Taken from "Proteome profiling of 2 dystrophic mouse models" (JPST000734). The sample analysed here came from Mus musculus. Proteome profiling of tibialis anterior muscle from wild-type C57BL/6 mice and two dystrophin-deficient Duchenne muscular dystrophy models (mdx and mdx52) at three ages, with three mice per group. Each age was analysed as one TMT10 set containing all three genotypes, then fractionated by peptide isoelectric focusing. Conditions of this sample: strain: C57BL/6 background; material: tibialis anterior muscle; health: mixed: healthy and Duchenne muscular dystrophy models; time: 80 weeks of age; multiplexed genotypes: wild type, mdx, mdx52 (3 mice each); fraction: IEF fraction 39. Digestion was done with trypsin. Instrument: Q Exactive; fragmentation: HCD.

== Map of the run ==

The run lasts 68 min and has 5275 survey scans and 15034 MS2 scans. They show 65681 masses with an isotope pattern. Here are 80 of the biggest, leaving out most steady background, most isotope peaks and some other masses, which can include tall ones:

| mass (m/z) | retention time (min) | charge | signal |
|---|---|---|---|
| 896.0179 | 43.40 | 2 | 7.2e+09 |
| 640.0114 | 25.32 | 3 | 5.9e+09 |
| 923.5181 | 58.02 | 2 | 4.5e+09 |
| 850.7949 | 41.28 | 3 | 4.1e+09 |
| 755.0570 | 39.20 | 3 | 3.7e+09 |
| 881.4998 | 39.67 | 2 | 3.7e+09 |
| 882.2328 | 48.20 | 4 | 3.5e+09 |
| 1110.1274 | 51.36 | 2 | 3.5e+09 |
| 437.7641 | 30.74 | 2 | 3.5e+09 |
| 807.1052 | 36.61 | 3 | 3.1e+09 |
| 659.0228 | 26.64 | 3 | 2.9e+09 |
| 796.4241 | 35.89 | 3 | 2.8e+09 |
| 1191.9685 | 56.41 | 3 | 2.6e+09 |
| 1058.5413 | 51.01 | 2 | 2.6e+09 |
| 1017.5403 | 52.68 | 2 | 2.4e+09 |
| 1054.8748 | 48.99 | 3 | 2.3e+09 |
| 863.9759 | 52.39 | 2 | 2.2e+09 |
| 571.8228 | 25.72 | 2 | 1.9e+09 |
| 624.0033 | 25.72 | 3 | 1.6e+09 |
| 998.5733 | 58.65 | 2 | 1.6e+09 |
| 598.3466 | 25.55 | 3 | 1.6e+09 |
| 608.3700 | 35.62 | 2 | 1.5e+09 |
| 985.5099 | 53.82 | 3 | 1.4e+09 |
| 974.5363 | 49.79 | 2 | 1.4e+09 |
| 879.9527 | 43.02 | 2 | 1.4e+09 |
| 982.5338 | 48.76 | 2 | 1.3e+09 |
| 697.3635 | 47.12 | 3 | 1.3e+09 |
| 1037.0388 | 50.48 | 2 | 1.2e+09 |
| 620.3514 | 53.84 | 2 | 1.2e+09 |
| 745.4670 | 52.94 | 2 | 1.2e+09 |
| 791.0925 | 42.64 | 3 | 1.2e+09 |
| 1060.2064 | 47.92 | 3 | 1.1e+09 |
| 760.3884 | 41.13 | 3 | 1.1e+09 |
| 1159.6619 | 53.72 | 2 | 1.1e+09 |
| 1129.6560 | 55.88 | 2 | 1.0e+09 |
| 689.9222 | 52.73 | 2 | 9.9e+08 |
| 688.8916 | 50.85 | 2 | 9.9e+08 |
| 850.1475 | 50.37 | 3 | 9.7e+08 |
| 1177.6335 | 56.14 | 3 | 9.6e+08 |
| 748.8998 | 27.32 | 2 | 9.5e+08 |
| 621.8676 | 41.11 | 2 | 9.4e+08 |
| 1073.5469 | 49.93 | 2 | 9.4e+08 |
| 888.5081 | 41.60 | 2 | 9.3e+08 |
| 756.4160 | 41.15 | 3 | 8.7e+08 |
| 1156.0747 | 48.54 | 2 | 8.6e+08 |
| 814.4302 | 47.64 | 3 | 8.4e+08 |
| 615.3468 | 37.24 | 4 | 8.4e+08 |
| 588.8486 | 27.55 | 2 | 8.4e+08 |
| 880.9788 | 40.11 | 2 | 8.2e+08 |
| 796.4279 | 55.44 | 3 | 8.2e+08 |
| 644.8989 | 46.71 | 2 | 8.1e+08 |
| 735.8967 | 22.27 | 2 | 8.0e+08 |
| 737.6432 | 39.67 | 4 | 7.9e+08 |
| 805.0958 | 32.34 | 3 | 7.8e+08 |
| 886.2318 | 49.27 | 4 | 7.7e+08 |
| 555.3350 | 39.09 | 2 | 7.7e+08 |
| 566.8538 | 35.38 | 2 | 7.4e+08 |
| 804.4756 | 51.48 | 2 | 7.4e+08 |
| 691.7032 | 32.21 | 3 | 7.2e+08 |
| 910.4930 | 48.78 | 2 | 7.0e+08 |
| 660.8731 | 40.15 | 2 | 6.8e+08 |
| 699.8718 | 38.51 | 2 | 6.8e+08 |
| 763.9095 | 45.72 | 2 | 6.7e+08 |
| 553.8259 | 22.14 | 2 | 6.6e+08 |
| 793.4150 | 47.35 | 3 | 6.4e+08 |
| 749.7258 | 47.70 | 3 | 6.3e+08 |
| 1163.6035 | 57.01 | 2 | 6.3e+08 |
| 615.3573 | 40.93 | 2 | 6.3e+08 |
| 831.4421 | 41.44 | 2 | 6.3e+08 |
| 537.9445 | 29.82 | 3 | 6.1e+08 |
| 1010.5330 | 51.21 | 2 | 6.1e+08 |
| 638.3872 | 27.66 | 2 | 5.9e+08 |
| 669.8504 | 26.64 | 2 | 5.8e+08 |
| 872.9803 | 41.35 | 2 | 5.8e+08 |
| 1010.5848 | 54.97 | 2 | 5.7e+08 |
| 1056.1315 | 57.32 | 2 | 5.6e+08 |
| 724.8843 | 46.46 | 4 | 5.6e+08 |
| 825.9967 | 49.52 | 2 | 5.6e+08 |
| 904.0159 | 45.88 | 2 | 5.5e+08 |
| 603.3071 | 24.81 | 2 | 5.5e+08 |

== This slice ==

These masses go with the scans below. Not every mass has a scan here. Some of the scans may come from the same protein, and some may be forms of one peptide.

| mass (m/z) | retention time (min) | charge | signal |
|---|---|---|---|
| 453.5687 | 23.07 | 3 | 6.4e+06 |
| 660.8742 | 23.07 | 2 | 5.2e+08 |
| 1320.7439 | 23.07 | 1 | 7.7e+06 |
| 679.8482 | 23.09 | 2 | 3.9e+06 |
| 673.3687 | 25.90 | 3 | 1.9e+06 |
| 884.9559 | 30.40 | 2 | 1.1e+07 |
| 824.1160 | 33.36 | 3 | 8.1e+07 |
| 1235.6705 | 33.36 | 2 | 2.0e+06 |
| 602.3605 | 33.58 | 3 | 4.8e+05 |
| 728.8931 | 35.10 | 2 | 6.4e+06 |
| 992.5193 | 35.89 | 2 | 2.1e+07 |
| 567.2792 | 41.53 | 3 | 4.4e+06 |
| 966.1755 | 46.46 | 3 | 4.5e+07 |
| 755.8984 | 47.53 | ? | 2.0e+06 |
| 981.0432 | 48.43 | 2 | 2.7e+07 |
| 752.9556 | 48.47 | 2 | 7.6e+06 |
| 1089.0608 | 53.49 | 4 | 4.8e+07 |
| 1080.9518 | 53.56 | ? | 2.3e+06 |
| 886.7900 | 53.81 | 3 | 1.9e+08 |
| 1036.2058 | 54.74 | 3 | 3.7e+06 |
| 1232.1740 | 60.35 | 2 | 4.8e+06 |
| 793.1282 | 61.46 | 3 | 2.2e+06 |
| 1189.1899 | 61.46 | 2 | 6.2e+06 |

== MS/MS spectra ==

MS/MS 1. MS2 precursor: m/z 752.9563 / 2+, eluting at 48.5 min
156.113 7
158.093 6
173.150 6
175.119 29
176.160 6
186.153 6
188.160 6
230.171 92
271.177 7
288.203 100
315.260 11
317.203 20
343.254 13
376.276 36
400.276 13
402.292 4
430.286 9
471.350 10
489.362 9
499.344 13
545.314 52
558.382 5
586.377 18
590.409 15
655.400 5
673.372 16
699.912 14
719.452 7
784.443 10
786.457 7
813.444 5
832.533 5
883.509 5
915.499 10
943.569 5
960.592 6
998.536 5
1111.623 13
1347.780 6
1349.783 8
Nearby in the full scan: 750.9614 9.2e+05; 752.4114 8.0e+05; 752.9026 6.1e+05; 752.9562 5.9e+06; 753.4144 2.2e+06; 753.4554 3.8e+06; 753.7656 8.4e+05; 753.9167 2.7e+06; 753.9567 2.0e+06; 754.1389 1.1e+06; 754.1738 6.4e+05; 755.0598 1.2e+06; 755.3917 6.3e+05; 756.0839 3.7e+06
Best match: (+229.16)-SLDQLETLK(+229.16), probability 99%
Assigned peaks:
156.113 7 ?
158.093 6 ?
173.150 6 ?
175.119 29 ?
176.160 6 ?
186.153 6 ?
188.160 6 ?
230.171 92 cleaved tag
271.177 7 ?
288.203 100 ?
315.260 11 ?
317.203 20 b1
343.254 13 ?
376.276 36 y1
400.276 13 ?
402.292 4 a2
430.286 9 b2
471.350 10 y2-H2O
489.362 9 y2
499.344 13 ?
545.314 52 b3
558.382 5 ?
586.377 18 ?
590.409 15 y3
655.400 5 ?
673.372 16 b4
699.912 14 ?
719.452 7 y4
784.443 10 ?
786.457 7 b5
813.444 5 ?
832.533 5 y5
883.509 5 ?
915.499 10 b6
943.569 5 y6-NH3
960.592 6 y6
998.536 5 b7-H2O
1111.623 13 b8-H2O
1347.780 6 ?
1349.783 8 ?

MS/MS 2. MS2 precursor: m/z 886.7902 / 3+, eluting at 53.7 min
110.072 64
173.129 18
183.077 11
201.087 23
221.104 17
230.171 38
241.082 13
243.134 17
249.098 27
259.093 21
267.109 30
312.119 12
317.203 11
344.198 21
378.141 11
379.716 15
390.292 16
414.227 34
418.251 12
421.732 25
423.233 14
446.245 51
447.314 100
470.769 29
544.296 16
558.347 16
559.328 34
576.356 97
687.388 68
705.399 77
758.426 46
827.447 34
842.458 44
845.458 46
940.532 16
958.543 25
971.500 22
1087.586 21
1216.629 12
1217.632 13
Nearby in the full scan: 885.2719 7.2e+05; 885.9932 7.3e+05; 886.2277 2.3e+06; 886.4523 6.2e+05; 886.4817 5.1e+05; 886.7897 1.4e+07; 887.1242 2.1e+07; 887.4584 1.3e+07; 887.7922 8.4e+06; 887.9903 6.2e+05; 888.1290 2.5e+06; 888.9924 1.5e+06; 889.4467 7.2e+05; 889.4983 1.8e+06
Best match: no peptide assigned

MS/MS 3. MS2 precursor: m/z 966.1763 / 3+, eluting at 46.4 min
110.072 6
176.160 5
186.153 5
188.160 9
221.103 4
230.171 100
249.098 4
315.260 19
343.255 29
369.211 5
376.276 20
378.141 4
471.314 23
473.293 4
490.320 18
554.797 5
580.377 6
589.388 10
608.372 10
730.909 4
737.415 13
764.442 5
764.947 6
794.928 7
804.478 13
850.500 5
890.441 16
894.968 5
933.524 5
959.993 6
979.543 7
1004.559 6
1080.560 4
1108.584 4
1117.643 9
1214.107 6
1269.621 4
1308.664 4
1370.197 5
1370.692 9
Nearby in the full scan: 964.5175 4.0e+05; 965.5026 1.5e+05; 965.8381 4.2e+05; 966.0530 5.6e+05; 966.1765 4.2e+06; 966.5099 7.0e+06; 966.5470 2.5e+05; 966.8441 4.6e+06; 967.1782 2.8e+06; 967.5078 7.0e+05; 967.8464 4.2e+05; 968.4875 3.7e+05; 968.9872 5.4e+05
Best match: (+229.16)-IQHELEEAEERADIAESQVNK(+229.16), probability 50%; (+229.16)-LQHELEEAEERADIAESQVNK(+229.16), probability 50%
Assigned peaks under the best match:
110.072 6 immonium H
176.160 5 ?
186.153 5 ?
188.160 9 ?
221.103 4 ?
230.171 100 cleaved tag
249.098 4 ?
315.260 19 a1
343.255 29 b1
369.211 5 b4^2
376.276 20 y1
378.141 4 ?
471.314 23 b2
473.293 4 y2-NH3
490.320 18 y2
554.797 5 b7^2
580.377 6 a3
589.388 10 y3
608.372 10 b3
730.909 4 ?
737.415 13 b4
764.442 5 ?
764.947 6 ?
794.928 7 y12^2
804.478 13 y5
850.500 5 b5
890.441 16 b13^2
894.968 5 y14^2
933.524 5 y6
959.993 6 ?
979.543 7 b6
1004.559 6 y7
1080.560 4 y17^2
1108.584 4 b7
1117.643 9 y8
1214.107 6 ?
1269.621 4 ?
1308.664 4 b9
1370.197 5 ?
1370.692 9 ?

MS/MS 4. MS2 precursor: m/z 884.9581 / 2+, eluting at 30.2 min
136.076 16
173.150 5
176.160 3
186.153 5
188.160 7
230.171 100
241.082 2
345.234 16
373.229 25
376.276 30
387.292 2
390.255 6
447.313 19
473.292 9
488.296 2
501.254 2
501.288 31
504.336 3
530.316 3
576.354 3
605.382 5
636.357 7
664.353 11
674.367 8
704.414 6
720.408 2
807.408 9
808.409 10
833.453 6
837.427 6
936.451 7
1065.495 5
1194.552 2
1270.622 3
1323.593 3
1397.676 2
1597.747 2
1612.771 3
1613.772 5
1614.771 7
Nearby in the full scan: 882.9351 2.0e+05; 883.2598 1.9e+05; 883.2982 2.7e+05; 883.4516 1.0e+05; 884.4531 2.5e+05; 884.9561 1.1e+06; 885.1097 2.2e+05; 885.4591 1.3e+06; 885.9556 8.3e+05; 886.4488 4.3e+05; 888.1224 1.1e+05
Best match: (+229.16)-E(+14.02)QYE(+14.02)EEQEAK(+229.16), probability 85%
Assigned peaks:
136.076 16 immonium Y
173.150 5 ?
176.160 3 ?
186.153 5 ?
188.160 7 ?
230.171 100 cleaved tag
241.082 2 ?
345.234 16 a1
373.229 25 b1
376.276 30 y1
387.292 2 ?
390.255 6 ?
447.313 19 y2
473.292 9 a2
488.296 2 ?
501.254 2 ?
501.288 31 b2
504.336 3 ?
530.316 3 ?
576.354 3 y3
605.382 5 ?
636.357 7 a3
664.353 11 b3
674.367 8 ?
704.414 6 y4
720.408 2 ?
807.408 9 b4
808.409 10 ?
833.453 6 y5
837.427 6 ?
936.451 7 b5
1065.495 5 b6
1194.552 2 ?
1270.622 3 ?
1323.593 3 ?
1397.676 2 ?
1597.747 2 ?
1612.771 3 ?
1613.772 5 ?
1614.771 7 ?

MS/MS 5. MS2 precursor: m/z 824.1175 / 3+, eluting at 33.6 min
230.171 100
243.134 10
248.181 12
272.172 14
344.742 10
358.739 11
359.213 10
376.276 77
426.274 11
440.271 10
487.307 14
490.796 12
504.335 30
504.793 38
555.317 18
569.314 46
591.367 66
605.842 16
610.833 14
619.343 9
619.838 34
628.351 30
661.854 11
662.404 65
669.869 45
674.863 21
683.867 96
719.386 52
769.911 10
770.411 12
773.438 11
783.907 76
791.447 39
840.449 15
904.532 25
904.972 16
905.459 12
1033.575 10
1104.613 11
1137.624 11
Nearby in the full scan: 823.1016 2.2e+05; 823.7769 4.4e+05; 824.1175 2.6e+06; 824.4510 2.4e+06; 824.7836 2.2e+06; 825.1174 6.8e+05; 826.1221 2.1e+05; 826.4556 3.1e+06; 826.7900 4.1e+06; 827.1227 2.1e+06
Best match: (+229.16)-Q(+0.98)K(+229.16)YEETQAELEASQK(+229.16), probability 99%
Assigned peaks:
230.171 100 cleaved tag
243.134 10 int EL
248.181 12 ?
272.172 14 ?
344.742 10 ?
358.739 11 b2^2
359.213 10 b1
376.276 77 y1
426.274 11 ?
440.271 10 b3^2
487.307 14 y2-NH3
490.796 12 ?
504.335 30 y2
504.793 38 b4^2
555.317 18 ?
569.314 46 b5^2
591.367 66 y3
605.842 16 ?
610.833 14 b6-H2O^2
619.343 9 ?
619.838 34 b6^2
628.351 30 ?
661.854 11 ?
662.404 65 y4
669.869 45 ?
674.863 21 b7-H2O^2
683.867 96 b7^2
719.386 52 b8^2
769.911 10 ?
770.411 12 ?
773.438 11 y5-H2O
783.907 76 b9^2
791.447 39 y5
840.449 15 b10^2
904.532 25 y6
904.972 16 b11^2
905.459 12 ?
1033.575 10 y7
1104.613 11 y8
1137.624 11 b5

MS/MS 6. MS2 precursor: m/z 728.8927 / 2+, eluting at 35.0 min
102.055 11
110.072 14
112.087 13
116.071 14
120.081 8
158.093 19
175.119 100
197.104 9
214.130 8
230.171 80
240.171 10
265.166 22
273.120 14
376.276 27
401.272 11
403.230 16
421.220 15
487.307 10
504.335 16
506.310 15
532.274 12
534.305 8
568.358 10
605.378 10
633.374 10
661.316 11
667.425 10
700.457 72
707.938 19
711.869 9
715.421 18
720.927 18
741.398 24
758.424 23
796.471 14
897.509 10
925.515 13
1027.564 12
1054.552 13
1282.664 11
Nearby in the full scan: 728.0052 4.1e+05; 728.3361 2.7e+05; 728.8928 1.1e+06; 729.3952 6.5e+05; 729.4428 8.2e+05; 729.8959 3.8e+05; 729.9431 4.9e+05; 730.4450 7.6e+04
Best match: (+229.16)-VQPEIEELDR, probability 90%
Assigned peaks:
102.055 11 immonium E
110.072 14 ?
112.087 13 immonium R-NH3
116.071 14 ?
120.081 8 ?
158.093 19 y1-NH3
175.119 100 y1
197.104 9 ?
214.130 8 ?
230.171 80 cleaved tag
240.171 10 ?
265.166 22 ?
273.120 14 y2-NH3
376.276 27 ?
401.272 11 ?
403.230 16 y3
421.220 15 ?
487.307 10 ?
504.335 16 ?
506.310 15 ?
532.274 12 y4
534.305 8 ?
568.358 10 ?
605.378 10 ?
633.374 10 ?
661.316 11 y5
667.425 10 ?
700.457 72 ?
707.938 19 ?
711.869 9 ?
715.421 18 ?
720.927 18 ?
741.398 24 ?
758.424 23 ?
796.471 14 b5
897.509 10 ?
925.515 13 b6
1027.564 12 ?
1054.552 13 b7
1282.664 11 b9

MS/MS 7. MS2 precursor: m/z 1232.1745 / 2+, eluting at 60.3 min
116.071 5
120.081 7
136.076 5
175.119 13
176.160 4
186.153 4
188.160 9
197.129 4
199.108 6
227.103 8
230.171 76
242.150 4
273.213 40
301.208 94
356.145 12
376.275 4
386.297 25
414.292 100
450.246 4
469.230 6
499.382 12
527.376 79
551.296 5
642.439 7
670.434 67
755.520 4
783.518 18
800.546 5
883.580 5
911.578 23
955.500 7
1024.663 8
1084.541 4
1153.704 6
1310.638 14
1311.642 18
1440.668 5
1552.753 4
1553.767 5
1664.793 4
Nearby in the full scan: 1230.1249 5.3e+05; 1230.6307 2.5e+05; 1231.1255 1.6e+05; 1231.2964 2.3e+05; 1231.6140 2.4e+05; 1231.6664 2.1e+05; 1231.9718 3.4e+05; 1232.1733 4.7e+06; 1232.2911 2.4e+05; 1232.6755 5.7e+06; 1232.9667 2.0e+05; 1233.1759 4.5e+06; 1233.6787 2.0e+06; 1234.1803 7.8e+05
Best match: (+229.16)-ALLE(+14.02)LQLEPEELYQTFQR, probability 45%; (+229.16)-ALLE(+14.02)LQLEPEEIYQTFQR, probability 45%
Assigned peaks under the best match:
116.071 5 ?
120.081 7 immonium F
136.076 5 immonium Y
175.119 13 y1
176.160 4 ?
186.153 4 ?
188.160 9 ?
197.129 4 ?
199.108 6 int EP-CO
227.103 8 int EP
230.171 76 cleaved tag
242.150 4 int LQ
273.213 40 a1
301.208 94 b1
356.145 12 int EPE
376.275 4 ?
386.297 25 a2
414.292 100 b2
450.246 4 y3
469.230 6 int LEPE
499.382 12 a3
527.376 79 b3
551.296 5 y4
642.439 7 a4
670.434 67 b4
755.520 4 a5
783.518 18 b5
800.546 5 ?
883.580 5 a6
911.578 23 b6
955.500 7 y7
1024.663 8 b7
1084.541 4 y8
1153.704 6 b8
1310.638 14 y10
1311.642 18 y10+i
1440.668 5 ?
1552.753 4 y12
1553.767 5 y12+i
1664.793 4 ?

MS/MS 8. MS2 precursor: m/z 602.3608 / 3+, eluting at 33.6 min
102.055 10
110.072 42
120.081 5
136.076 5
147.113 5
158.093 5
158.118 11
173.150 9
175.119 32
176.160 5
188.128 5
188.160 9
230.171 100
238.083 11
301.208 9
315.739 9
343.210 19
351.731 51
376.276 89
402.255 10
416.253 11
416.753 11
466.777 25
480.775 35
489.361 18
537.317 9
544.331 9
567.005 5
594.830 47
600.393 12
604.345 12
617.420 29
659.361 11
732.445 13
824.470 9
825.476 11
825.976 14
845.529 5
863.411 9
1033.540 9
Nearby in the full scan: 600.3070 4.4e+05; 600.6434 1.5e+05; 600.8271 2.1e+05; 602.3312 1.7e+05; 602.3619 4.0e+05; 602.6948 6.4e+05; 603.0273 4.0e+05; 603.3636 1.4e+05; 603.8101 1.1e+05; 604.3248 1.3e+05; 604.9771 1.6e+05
Best match: (+229.16)-K(+229.16)DEEIDQLK(+229.16), probability 99%
Assigned peaks:
102.055 10 immonium E
110.072 42 ?
120.081 5 ?
136.076 5 ?
147.113 5 ?
158.093 5 ?
158.118 11 ?
173.150 9 ?
175.119 32 ?
176.160 5 ?
188.128 5 ?
188.160 9 ?
230.171 100 cleaved tag
238.083 11 ?
301.208 9 ?
315.739 9 ?
343.210 19 ?
351.731 51 b2^2
376.276 89 y1
402.255 10 ?
416.253 11 b3^2
416.753 11 b3^2+i
466.777 25 ?
480.775 35 b4^2
489.361 18 y2
537.317 9 b5^2
544.331 9 ?
567.005 5 ?
594.830 47 b6^2
600.393 12 y3-NH3
604.345 12 ?
617.420 29 y3
659.361 11 ?
732.445 13 y4
824.470 9 ?
825.476 11 ?
825.976 14 ?
845.529 5 y5
863.411 9 ?
1033.540 9 ?

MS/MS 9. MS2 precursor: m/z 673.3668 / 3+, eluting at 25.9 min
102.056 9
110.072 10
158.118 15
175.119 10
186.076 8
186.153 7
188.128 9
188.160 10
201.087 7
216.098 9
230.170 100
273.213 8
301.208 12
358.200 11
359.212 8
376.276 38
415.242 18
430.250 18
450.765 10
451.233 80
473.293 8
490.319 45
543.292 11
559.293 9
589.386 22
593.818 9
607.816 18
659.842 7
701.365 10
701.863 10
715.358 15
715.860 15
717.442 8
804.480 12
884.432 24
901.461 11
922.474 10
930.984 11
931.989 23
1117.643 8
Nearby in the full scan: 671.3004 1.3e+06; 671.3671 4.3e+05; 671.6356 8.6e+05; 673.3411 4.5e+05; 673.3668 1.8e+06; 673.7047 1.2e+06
Best match: (+229.16)-AEERADIAESQVNK(+229.16), probability 90%
Assigned peaks:
102.056 9 immonium E
110.072 10 ?
158.118 15 ?
175.119 10 ?
186.076 8 ?
186.153 7 ?
188.128 9 ?
188.160 10 ?
201.087 7 int AE
216.098 9 int SQ
230.170 100 cleaved tag
273.213 8 a1
301.208 12 b1
358.200 11 b4^2
359.212 8 ?
376.276 38 y1
415.242 18 ?
430.250 18 b2
450.765 10 ?
451.233 80 b6^2
473.293 8 y2-NH3
490.319 45 y2
543.292 11 b8^2
559.293 9 b3
589.386 22 y3
593.818 9 ?
607.816 18 b9^2
659.842 7 ?
701.365 10 ?
701.863 10 ?
715.358 15 b11^2
715.860 15 b11^2+i
717.442 8 y4
804.480 12 y5
884.432 24 b6-NH3
901.461 11 b6
922.474 10 ?
930.984 11 ?
931.989 23 ?
1117.643 8 y8

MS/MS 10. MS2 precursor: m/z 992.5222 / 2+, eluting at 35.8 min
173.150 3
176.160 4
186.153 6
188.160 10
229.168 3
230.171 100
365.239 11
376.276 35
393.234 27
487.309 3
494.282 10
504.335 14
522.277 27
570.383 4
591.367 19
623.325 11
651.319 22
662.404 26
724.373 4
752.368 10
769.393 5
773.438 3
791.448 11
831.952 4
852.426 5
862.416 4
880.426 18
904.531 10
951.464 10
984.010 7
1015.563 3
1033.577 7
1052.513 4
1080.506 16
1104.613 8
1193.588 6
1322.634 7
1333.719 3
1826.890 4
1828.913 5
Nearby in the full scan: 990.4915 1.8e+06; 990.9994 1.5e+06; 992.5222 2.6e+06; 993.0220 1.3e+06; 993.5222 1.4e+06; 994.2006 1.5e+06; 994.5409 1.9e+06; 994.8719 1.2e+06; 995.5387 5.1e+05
Relative to scan 5, the neutral mass is about 486.30 Da lighter. Shared peaks include scan 5's y1, y2, y3, y4, y5, y6, y7 and y8. Moved by the same mass: scan 5's b5 to 651.319 (b3 here).
Best match: (+229.16)-YEETQAELEASQK(+229.16), probability 99%
Assigned peaks:
173.150 3 ?
176.160 4 ?
186.153 6 ?
188.160 10 ?
229.168 3 ?
230.171 100 cleaved tag
365.239 11 a1
376.276 35 y1
393.234 27 b1
487.309 3 y2-NH3
494.282 10 a2
504.335 14 y2
522.277 27 b2
570.383 4 ?
591.367 19 y3
623.325 11 a3
651.319 22 b3
662.404 26 y4
724.373 4 a4
752.368 10 b4
769.393 5 ?
773.438 3 y5-H2O
791.448 11 y5
831.952 4 ?
852.426 5 a5
862.416 4 b5-H2O
880.426 18 b5
904.531 10 y6
951.464 10 b6
984.010 7 precursor-NH3^2
1015.563 3 y7-H2O
1033.577 7 y7
1052.513 4 a7
1080.506 16 b7
1104.613 8 y8
1193.588 6 b8
1322.634 7 b9
1333.719 3 y10
1826.890 4 ?
1828.913 5 ?

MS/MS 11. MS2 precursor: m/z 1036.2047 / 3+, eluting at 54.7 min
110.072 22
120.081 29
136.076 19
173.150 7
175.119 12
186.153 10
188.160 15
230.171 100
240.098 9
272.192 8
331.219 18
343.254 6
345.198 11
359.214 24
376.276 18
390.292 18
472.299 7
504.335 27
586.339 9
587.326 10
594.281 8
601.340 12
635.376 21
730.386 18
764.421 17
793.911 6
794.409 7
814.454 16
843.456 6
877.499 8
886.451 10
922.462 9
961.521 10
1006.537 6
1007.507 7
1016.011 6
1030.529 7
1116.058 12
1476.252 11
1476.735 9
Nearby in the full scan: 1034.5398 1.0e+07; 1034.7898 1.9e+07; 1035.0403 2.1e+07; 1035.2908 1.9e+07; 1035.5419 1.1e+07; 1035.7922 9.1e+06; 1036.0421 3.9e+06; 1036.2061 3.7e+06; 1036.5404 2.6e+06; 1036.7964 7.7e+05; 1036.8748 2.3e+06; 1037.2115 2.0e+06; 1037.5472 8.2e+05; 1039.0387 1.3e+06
Best match: none found

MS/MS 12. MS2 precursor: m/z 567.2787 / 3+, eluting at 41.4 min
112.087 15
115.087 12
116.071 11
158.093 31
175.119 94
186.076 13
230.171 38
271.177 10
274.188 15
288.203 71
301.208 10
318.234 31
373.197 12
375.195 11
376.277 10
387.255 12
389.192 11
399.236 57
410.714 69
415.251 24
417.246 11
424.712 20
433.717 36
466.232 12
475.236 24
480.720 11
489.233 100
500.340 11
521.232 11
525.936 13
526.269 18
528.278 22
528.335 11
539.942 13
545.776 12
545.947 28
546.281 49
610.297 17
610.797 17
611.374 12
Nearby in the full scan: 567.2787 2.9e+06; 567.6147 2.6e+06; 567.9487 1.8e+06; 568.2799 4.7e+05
Best match: (+229.16)-ANLM(+15.99)QAEIEELR, carrying a calcium ion in place of two protons (+37.947 Da) at an undetermined site, probability 90%
Assigned peaks:
112.087 15 immonium R-NH3
115.087 12 ?
116.071 11 ?
158.093 31 y1-NH3
175.119 94 y1
186.076 13 ?
230.171 38 cleaved tag
271.177 10 y2-NH3
274.188 15 ?
288.203 71 y2
301.208 10 b1
318.234 31 ?
373.197 12 ?
375.195 11 ?
376.277 10 ?
387.255 12 a2
389.192 11 ?
399.236 57 y3-H2O
410.714 69 ?
415.251 24 b2
417.246 11 y3
424.712 20 ?
433.717 36 ?
466.232 12 ?
475.236 24 ?
480.720 11 ?
489.233 100 ?
500.340 11 a3
521.232 11 ?
525.936 13 ?
526.269 18 ?
528.278 22 y4-H2O
528.335 11 b3
539.942 13 ?
545.776 12 ?
545.947 28 precursor-CH4SO^3
546.281 49 precursor-CH4SO^3+i
610.297 17 ?
610.797 17 ?
611.374 12 b4-CH4SO

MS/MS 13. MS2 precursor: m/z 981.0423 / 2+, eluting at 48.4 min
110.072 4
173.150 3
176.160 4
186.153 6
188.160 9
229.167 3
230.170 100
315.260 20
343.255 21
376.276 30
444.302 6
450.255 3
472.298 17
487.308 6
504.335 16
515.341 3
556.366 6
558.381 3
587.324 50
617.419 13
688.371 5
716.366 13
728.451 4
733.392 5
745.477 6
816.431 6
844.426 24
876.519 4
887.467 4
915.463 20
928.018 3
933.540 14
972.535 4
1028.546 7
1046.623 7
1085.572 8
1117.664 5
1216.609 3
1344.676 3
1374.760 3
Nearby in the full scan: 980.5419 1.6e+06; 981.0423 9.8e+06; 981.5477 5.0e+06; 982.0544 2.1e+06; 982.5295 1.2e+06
Best match: (+229.16)-IEDEQALGMQLQK(+229.16), probability 99%
Assigned peaks:
110.072 4 ?
173.150 3 ?
176.160 4 ?
186.153 6 ?
188.160 9 ?
229.167 3 ?
230.170 100 cleaved tag
315.260 20 a1
343.255 21 b1
376.276 30 y1
444.302 6 a2
450.255 3 ?
472.298 17 b2
487.308 6 y2-NH3
504.335 16 y2
515.341 3 ?
556.366 6 ?
558.381 3 ?
587.324 50 b3
617.419 13 y3
688.371 5 a4
716.366 13 b4
728.451 4 y4-NH3
733.392 5 ?
745.477 6 y4
816.431 6 a5
844.426 24 b5
876.519 4 y5
887.467 4 a6
915.463 20 b6
928.018 3 ?
933.540 14 y6
972.535 4 precursor-NH3^2
1028.546 7 b7
1046.623 7 y7
1085.572 8 b8
1117.664 5 y8
1216.609 3 b9
1344.676 3 b10
1374.760 3 y10

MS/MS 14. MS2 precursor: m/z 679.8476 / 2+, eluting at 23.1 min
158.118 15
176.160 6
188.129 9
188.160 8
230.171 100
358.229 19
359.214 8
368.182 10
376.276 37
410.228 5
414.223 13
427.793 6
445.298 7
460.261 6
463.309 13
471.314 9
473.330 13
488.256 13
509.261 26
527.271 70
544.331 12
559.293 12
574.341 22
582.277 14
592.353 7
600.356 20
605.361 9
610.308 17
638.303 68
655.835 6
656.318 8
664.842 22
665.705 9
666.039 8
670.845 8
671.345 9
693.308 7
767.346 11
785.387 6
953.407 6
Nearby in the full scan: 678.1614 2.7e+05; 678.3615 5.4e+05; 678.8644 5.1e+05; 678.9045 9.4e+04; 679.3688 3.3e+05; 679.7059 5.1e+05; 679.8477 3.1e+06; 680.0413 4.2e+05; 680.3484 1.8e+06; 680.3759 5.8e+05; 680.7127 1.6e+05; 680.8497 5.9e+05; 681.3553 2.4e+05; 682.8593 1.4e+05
Best match: (+229.16)-QLEEESK(+229.16) and a calcium ion in place of two protons (+37.947 Da), position not fixed by the fragments, probability 90%
Assigned peaks:
158.118 15 ?
176.160 6 ?
188.129 9 ?
188.160 8 ?
230.171 100 cleaved tag
358.229 19 b1
359.214 8 ?
368.182 10 ?
376.276 37 y1
410.228 5 ?
414.223 13 ?
427.793 6 ?
445.298 7 y2-H2O
460.261 6 ?
463.309 13 y2
471.314 9 b2
473.330 13 ?
488.256 13 ?
509.261 26 ?
527.271 70 ?
544.331 12 ?
559.293 12 ?
574.341 22 y3-H2O
582.277 14 ?
592.353 7 y3
600.356 20 b3
605.361 9 ?
610.308 17 ?
638.303 68 ?
655.835 6 ?
656.318 8 ?
664.842 22 ?
665.705 9 ?
666.039 8 ?
670.845 8 precursor-H2O^2
671.345 9 precursor-H2O^2+i
693.308 7 ?
767.346 11 b4
785.387 6 ?
953.407 6 ?

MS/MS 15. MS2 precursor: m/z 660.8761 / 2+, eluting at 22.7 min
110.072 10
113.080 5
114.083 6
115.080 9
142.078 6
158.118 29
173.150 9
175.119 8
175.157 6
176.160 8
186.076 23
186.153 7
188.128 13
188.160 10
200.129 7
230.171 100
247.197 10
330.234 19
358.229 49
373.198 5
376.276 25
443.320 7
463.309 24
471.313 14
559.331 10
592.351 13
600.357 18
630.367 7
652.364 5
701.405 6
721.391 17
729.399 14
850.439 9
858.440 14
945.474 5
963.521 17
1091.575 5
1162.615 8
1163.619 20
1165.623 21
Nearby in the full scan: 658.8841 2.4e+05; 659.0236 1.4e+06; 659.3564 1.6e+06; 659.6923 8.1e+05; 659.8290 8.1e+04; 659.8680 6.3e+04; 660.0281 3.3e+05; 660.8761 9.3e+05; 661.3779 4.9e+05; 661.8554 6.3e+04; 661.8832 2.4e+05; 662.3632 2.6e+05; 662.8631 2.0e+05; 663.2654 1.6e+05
Compared with scan 14, this peptide measures about 37.94 Da lighter. Shared peaks include that scan's b1, b2, b3, y1, y2 and y3. Moved by the same mass: that scan's b4 to 729.399.
Best match: (+229.16)-QLEEESK(+229.16), probability 99%
Assigned peaks:
110.072 10 ?
113.080 5 ?
114.083 6 ?
115.080 9 ?
142.078 6 ?
158.118 29 ?
173.150 9 ?
175.119 8 ?
175.157 6 ?
176.160 8 ?
186.076 23 ?
186.153 7 ?
188.128 13 ?
188.160 10 ?
200.129 7 ?
230.171 100 cleaved tag
247.197 10 ?
330.234 19 a1
358.229 49 b1
373.198 5 ?
376.276 25 y1
443.320 7 a2
463.309 24 y2
471.313 14 b2
559.331 10 ?
592.351 13 y3
600.357 18 b3
630.367 7 ?
652.364 5 precursor-NH3^2
701.405 6 a4
721.391 17 y4
729.399 14 b4
850.439 9 y5
858.440 14 b5
945.474 5 b6
963.521 17 y6
1091.575 5 ?
1162.615 8 ?
1163.619 20 ?
1165.623 21 ?

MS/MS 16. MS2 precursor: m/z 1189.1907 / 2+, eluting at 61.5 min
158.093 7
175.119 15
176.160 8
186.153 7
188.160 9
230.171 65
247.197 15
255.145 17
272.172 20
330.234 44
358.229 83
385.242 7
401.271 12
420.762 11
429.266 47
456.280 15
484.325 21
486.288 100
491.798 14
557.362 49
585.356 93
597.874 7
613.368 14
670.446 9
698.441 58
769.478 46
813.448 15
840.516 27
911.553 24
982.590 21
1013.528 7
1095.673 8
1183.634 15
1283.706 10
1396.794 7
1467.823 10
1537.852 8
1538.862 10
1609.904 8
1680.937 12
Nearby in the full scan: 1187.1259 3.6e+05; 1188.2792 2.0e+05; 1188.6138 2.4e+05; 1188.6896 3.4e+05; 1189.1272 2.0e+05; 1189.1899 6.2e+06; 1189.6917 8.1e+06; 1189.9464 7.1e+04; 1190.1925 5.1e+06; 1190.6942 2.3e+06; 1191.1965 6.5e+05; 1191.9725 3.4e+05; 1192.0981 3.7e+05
Best match: (+229.16)-QAGVLAAAALVGLAEAEEVLPR, probability 99%
Assigned peaks:
158.093 7 y1-NH3
175.119 15 y1
176.160 8 ?
186.153 7 ?
188.160 9 ?
230.171 65 cleaved tag
247.197 15 ?
255.145 17 y2-NH3
272.172 20 y2
330.234 44 a1
358.229 83 b1
385.242 7 ?
401.271 12 a2
420.762 11 ?
429.266 47 b2
456.280 15 ?
484.325 21 y4
486.288 100 b3
491.798 14 ?
557.362 49 a4
585.356 93 b4
597.874 7 ?
613.368 14 y5
670.446 9 a5
698.441 58 b5
769.478 46 b6
813.448 15 y7
840.516 27 b7
911.553 24 b8
982.590 21 b9
1013.528 7 y9
1095.673 8 b10
1183.634 15 y11
1283.706 10 ?
1396.794 7 ?
1467.823 10 ?
1537.852 8 y15
1538.862 10 y15+i
1609.904 8 ?
1680.937 12 ?

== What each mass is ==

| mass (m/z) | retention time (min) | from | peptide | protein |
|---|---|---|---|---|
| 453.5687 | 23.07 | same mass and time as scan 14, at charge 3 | (+229.16)-QLEEESK(+229.16) with a calcium ion in place of two protons (+37.947 Da) (unlocalised) | Myh4 (or a close relative) |
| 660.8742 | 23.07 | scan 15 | (+229.16)-QLEEESK(+229.16) | Myh4 (or a close relative) |
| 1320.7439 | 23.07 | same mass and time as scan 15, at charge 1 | (+229.16)-QLEEESK(+229.16) | Myh4 (or a close relative) |
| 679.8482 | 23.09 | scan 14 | (+229.16)-QLEEESK(+229.16) plus a calcium ion in place of two protons (+37.947 Da), site not determined | Myh4 (or a close relative) |
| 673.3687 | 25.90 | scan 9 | (+229.16)-AEERADIAESQVNK(+229.16) | Myh4 (or a close relative) |
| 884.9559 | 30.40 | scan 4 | (+229.16)-E(+14.02)QYE(+14.02)EEQEAK(+229.16) | Myh4 (or a close relative) |
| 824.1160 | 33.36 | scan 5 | (+229.16)-Q(+0.98)K(+229.16)YEETQAELEASQK(+229.16) | Myh4 |
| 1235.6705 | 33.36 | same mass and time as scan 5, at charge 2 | (+229.16)-Q(+0.98)K(+229.16)YEETQAELEASQK(+229.16) | Myh4 |
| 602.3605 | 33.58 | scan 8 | (+229.16)-K(+229.16)DEEIDQLK(+229.16) | Myh4 (or a close relative) |
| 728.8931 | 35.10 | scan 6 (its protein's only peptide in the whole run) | (+229.16)-VQPEIEELDR | Syt5 (rests on one peptide) |
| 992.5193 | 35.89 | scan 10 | (+229.16)-YEETQAELEASQK(+229.16) | Myh4 |
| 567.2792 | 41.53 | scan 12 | (+229.16)-ANLM(+15.99)QAEIEELR plus a calcium ion in place of two protons (+37.947 Da), site not determined | Myh4 |
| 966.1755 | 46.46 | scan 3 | (+229.16)-IQHELEEAEERADIAESQVNK(+229.16) (I or L uncertain) | Myh4 (or a close relative) |
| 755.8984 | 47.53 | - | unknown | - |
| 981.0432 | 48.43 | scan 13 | (+229.16)-IEDEQALGMQLQK(+229.16) | Myh4 (or a close relative) |
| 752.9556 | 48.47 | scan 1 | (+229.16)-SLDQLETLK(+229.16) | Myh4 (or a close relative) |
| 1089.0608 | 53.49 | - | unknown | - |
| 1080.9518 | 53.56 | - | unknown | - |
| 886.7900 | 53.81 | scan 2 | unknown | - |
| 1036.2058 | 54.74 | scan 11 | unknown | - |
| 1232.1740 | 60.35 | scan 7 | (+229.16)-ALLE(+14.02)LQLEPEELYQTFQR (I or L uncertain) | Eef2 |
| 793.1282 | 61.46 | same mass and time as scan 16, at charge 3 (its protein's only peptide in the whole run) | (+229.16)-QAGVLAAAALVGLAEAEEVLPR | Tha1 (rests on one peptide) |
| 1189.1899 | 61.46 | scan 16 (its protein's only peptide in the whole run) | (+229.16)-QAGVLAAAALVGLAEAEEVLPR | Tha1 (rests on one peptide) |

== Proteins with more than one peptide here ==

- Scans 1, 3, 4, 5, 8, 9, 10, 12, 13, 14 and 15: 10 peptides of Myosin-4 (Myh4, Q5SX39). These scans cover residues 1098-1110, 1322-1328, 1349-1358, 1462-1476, 1495-1503, 1583-1591, 1682-1693 and 1903-1923 of its 1939 residues. 7 of the peptides could also come from a close relative.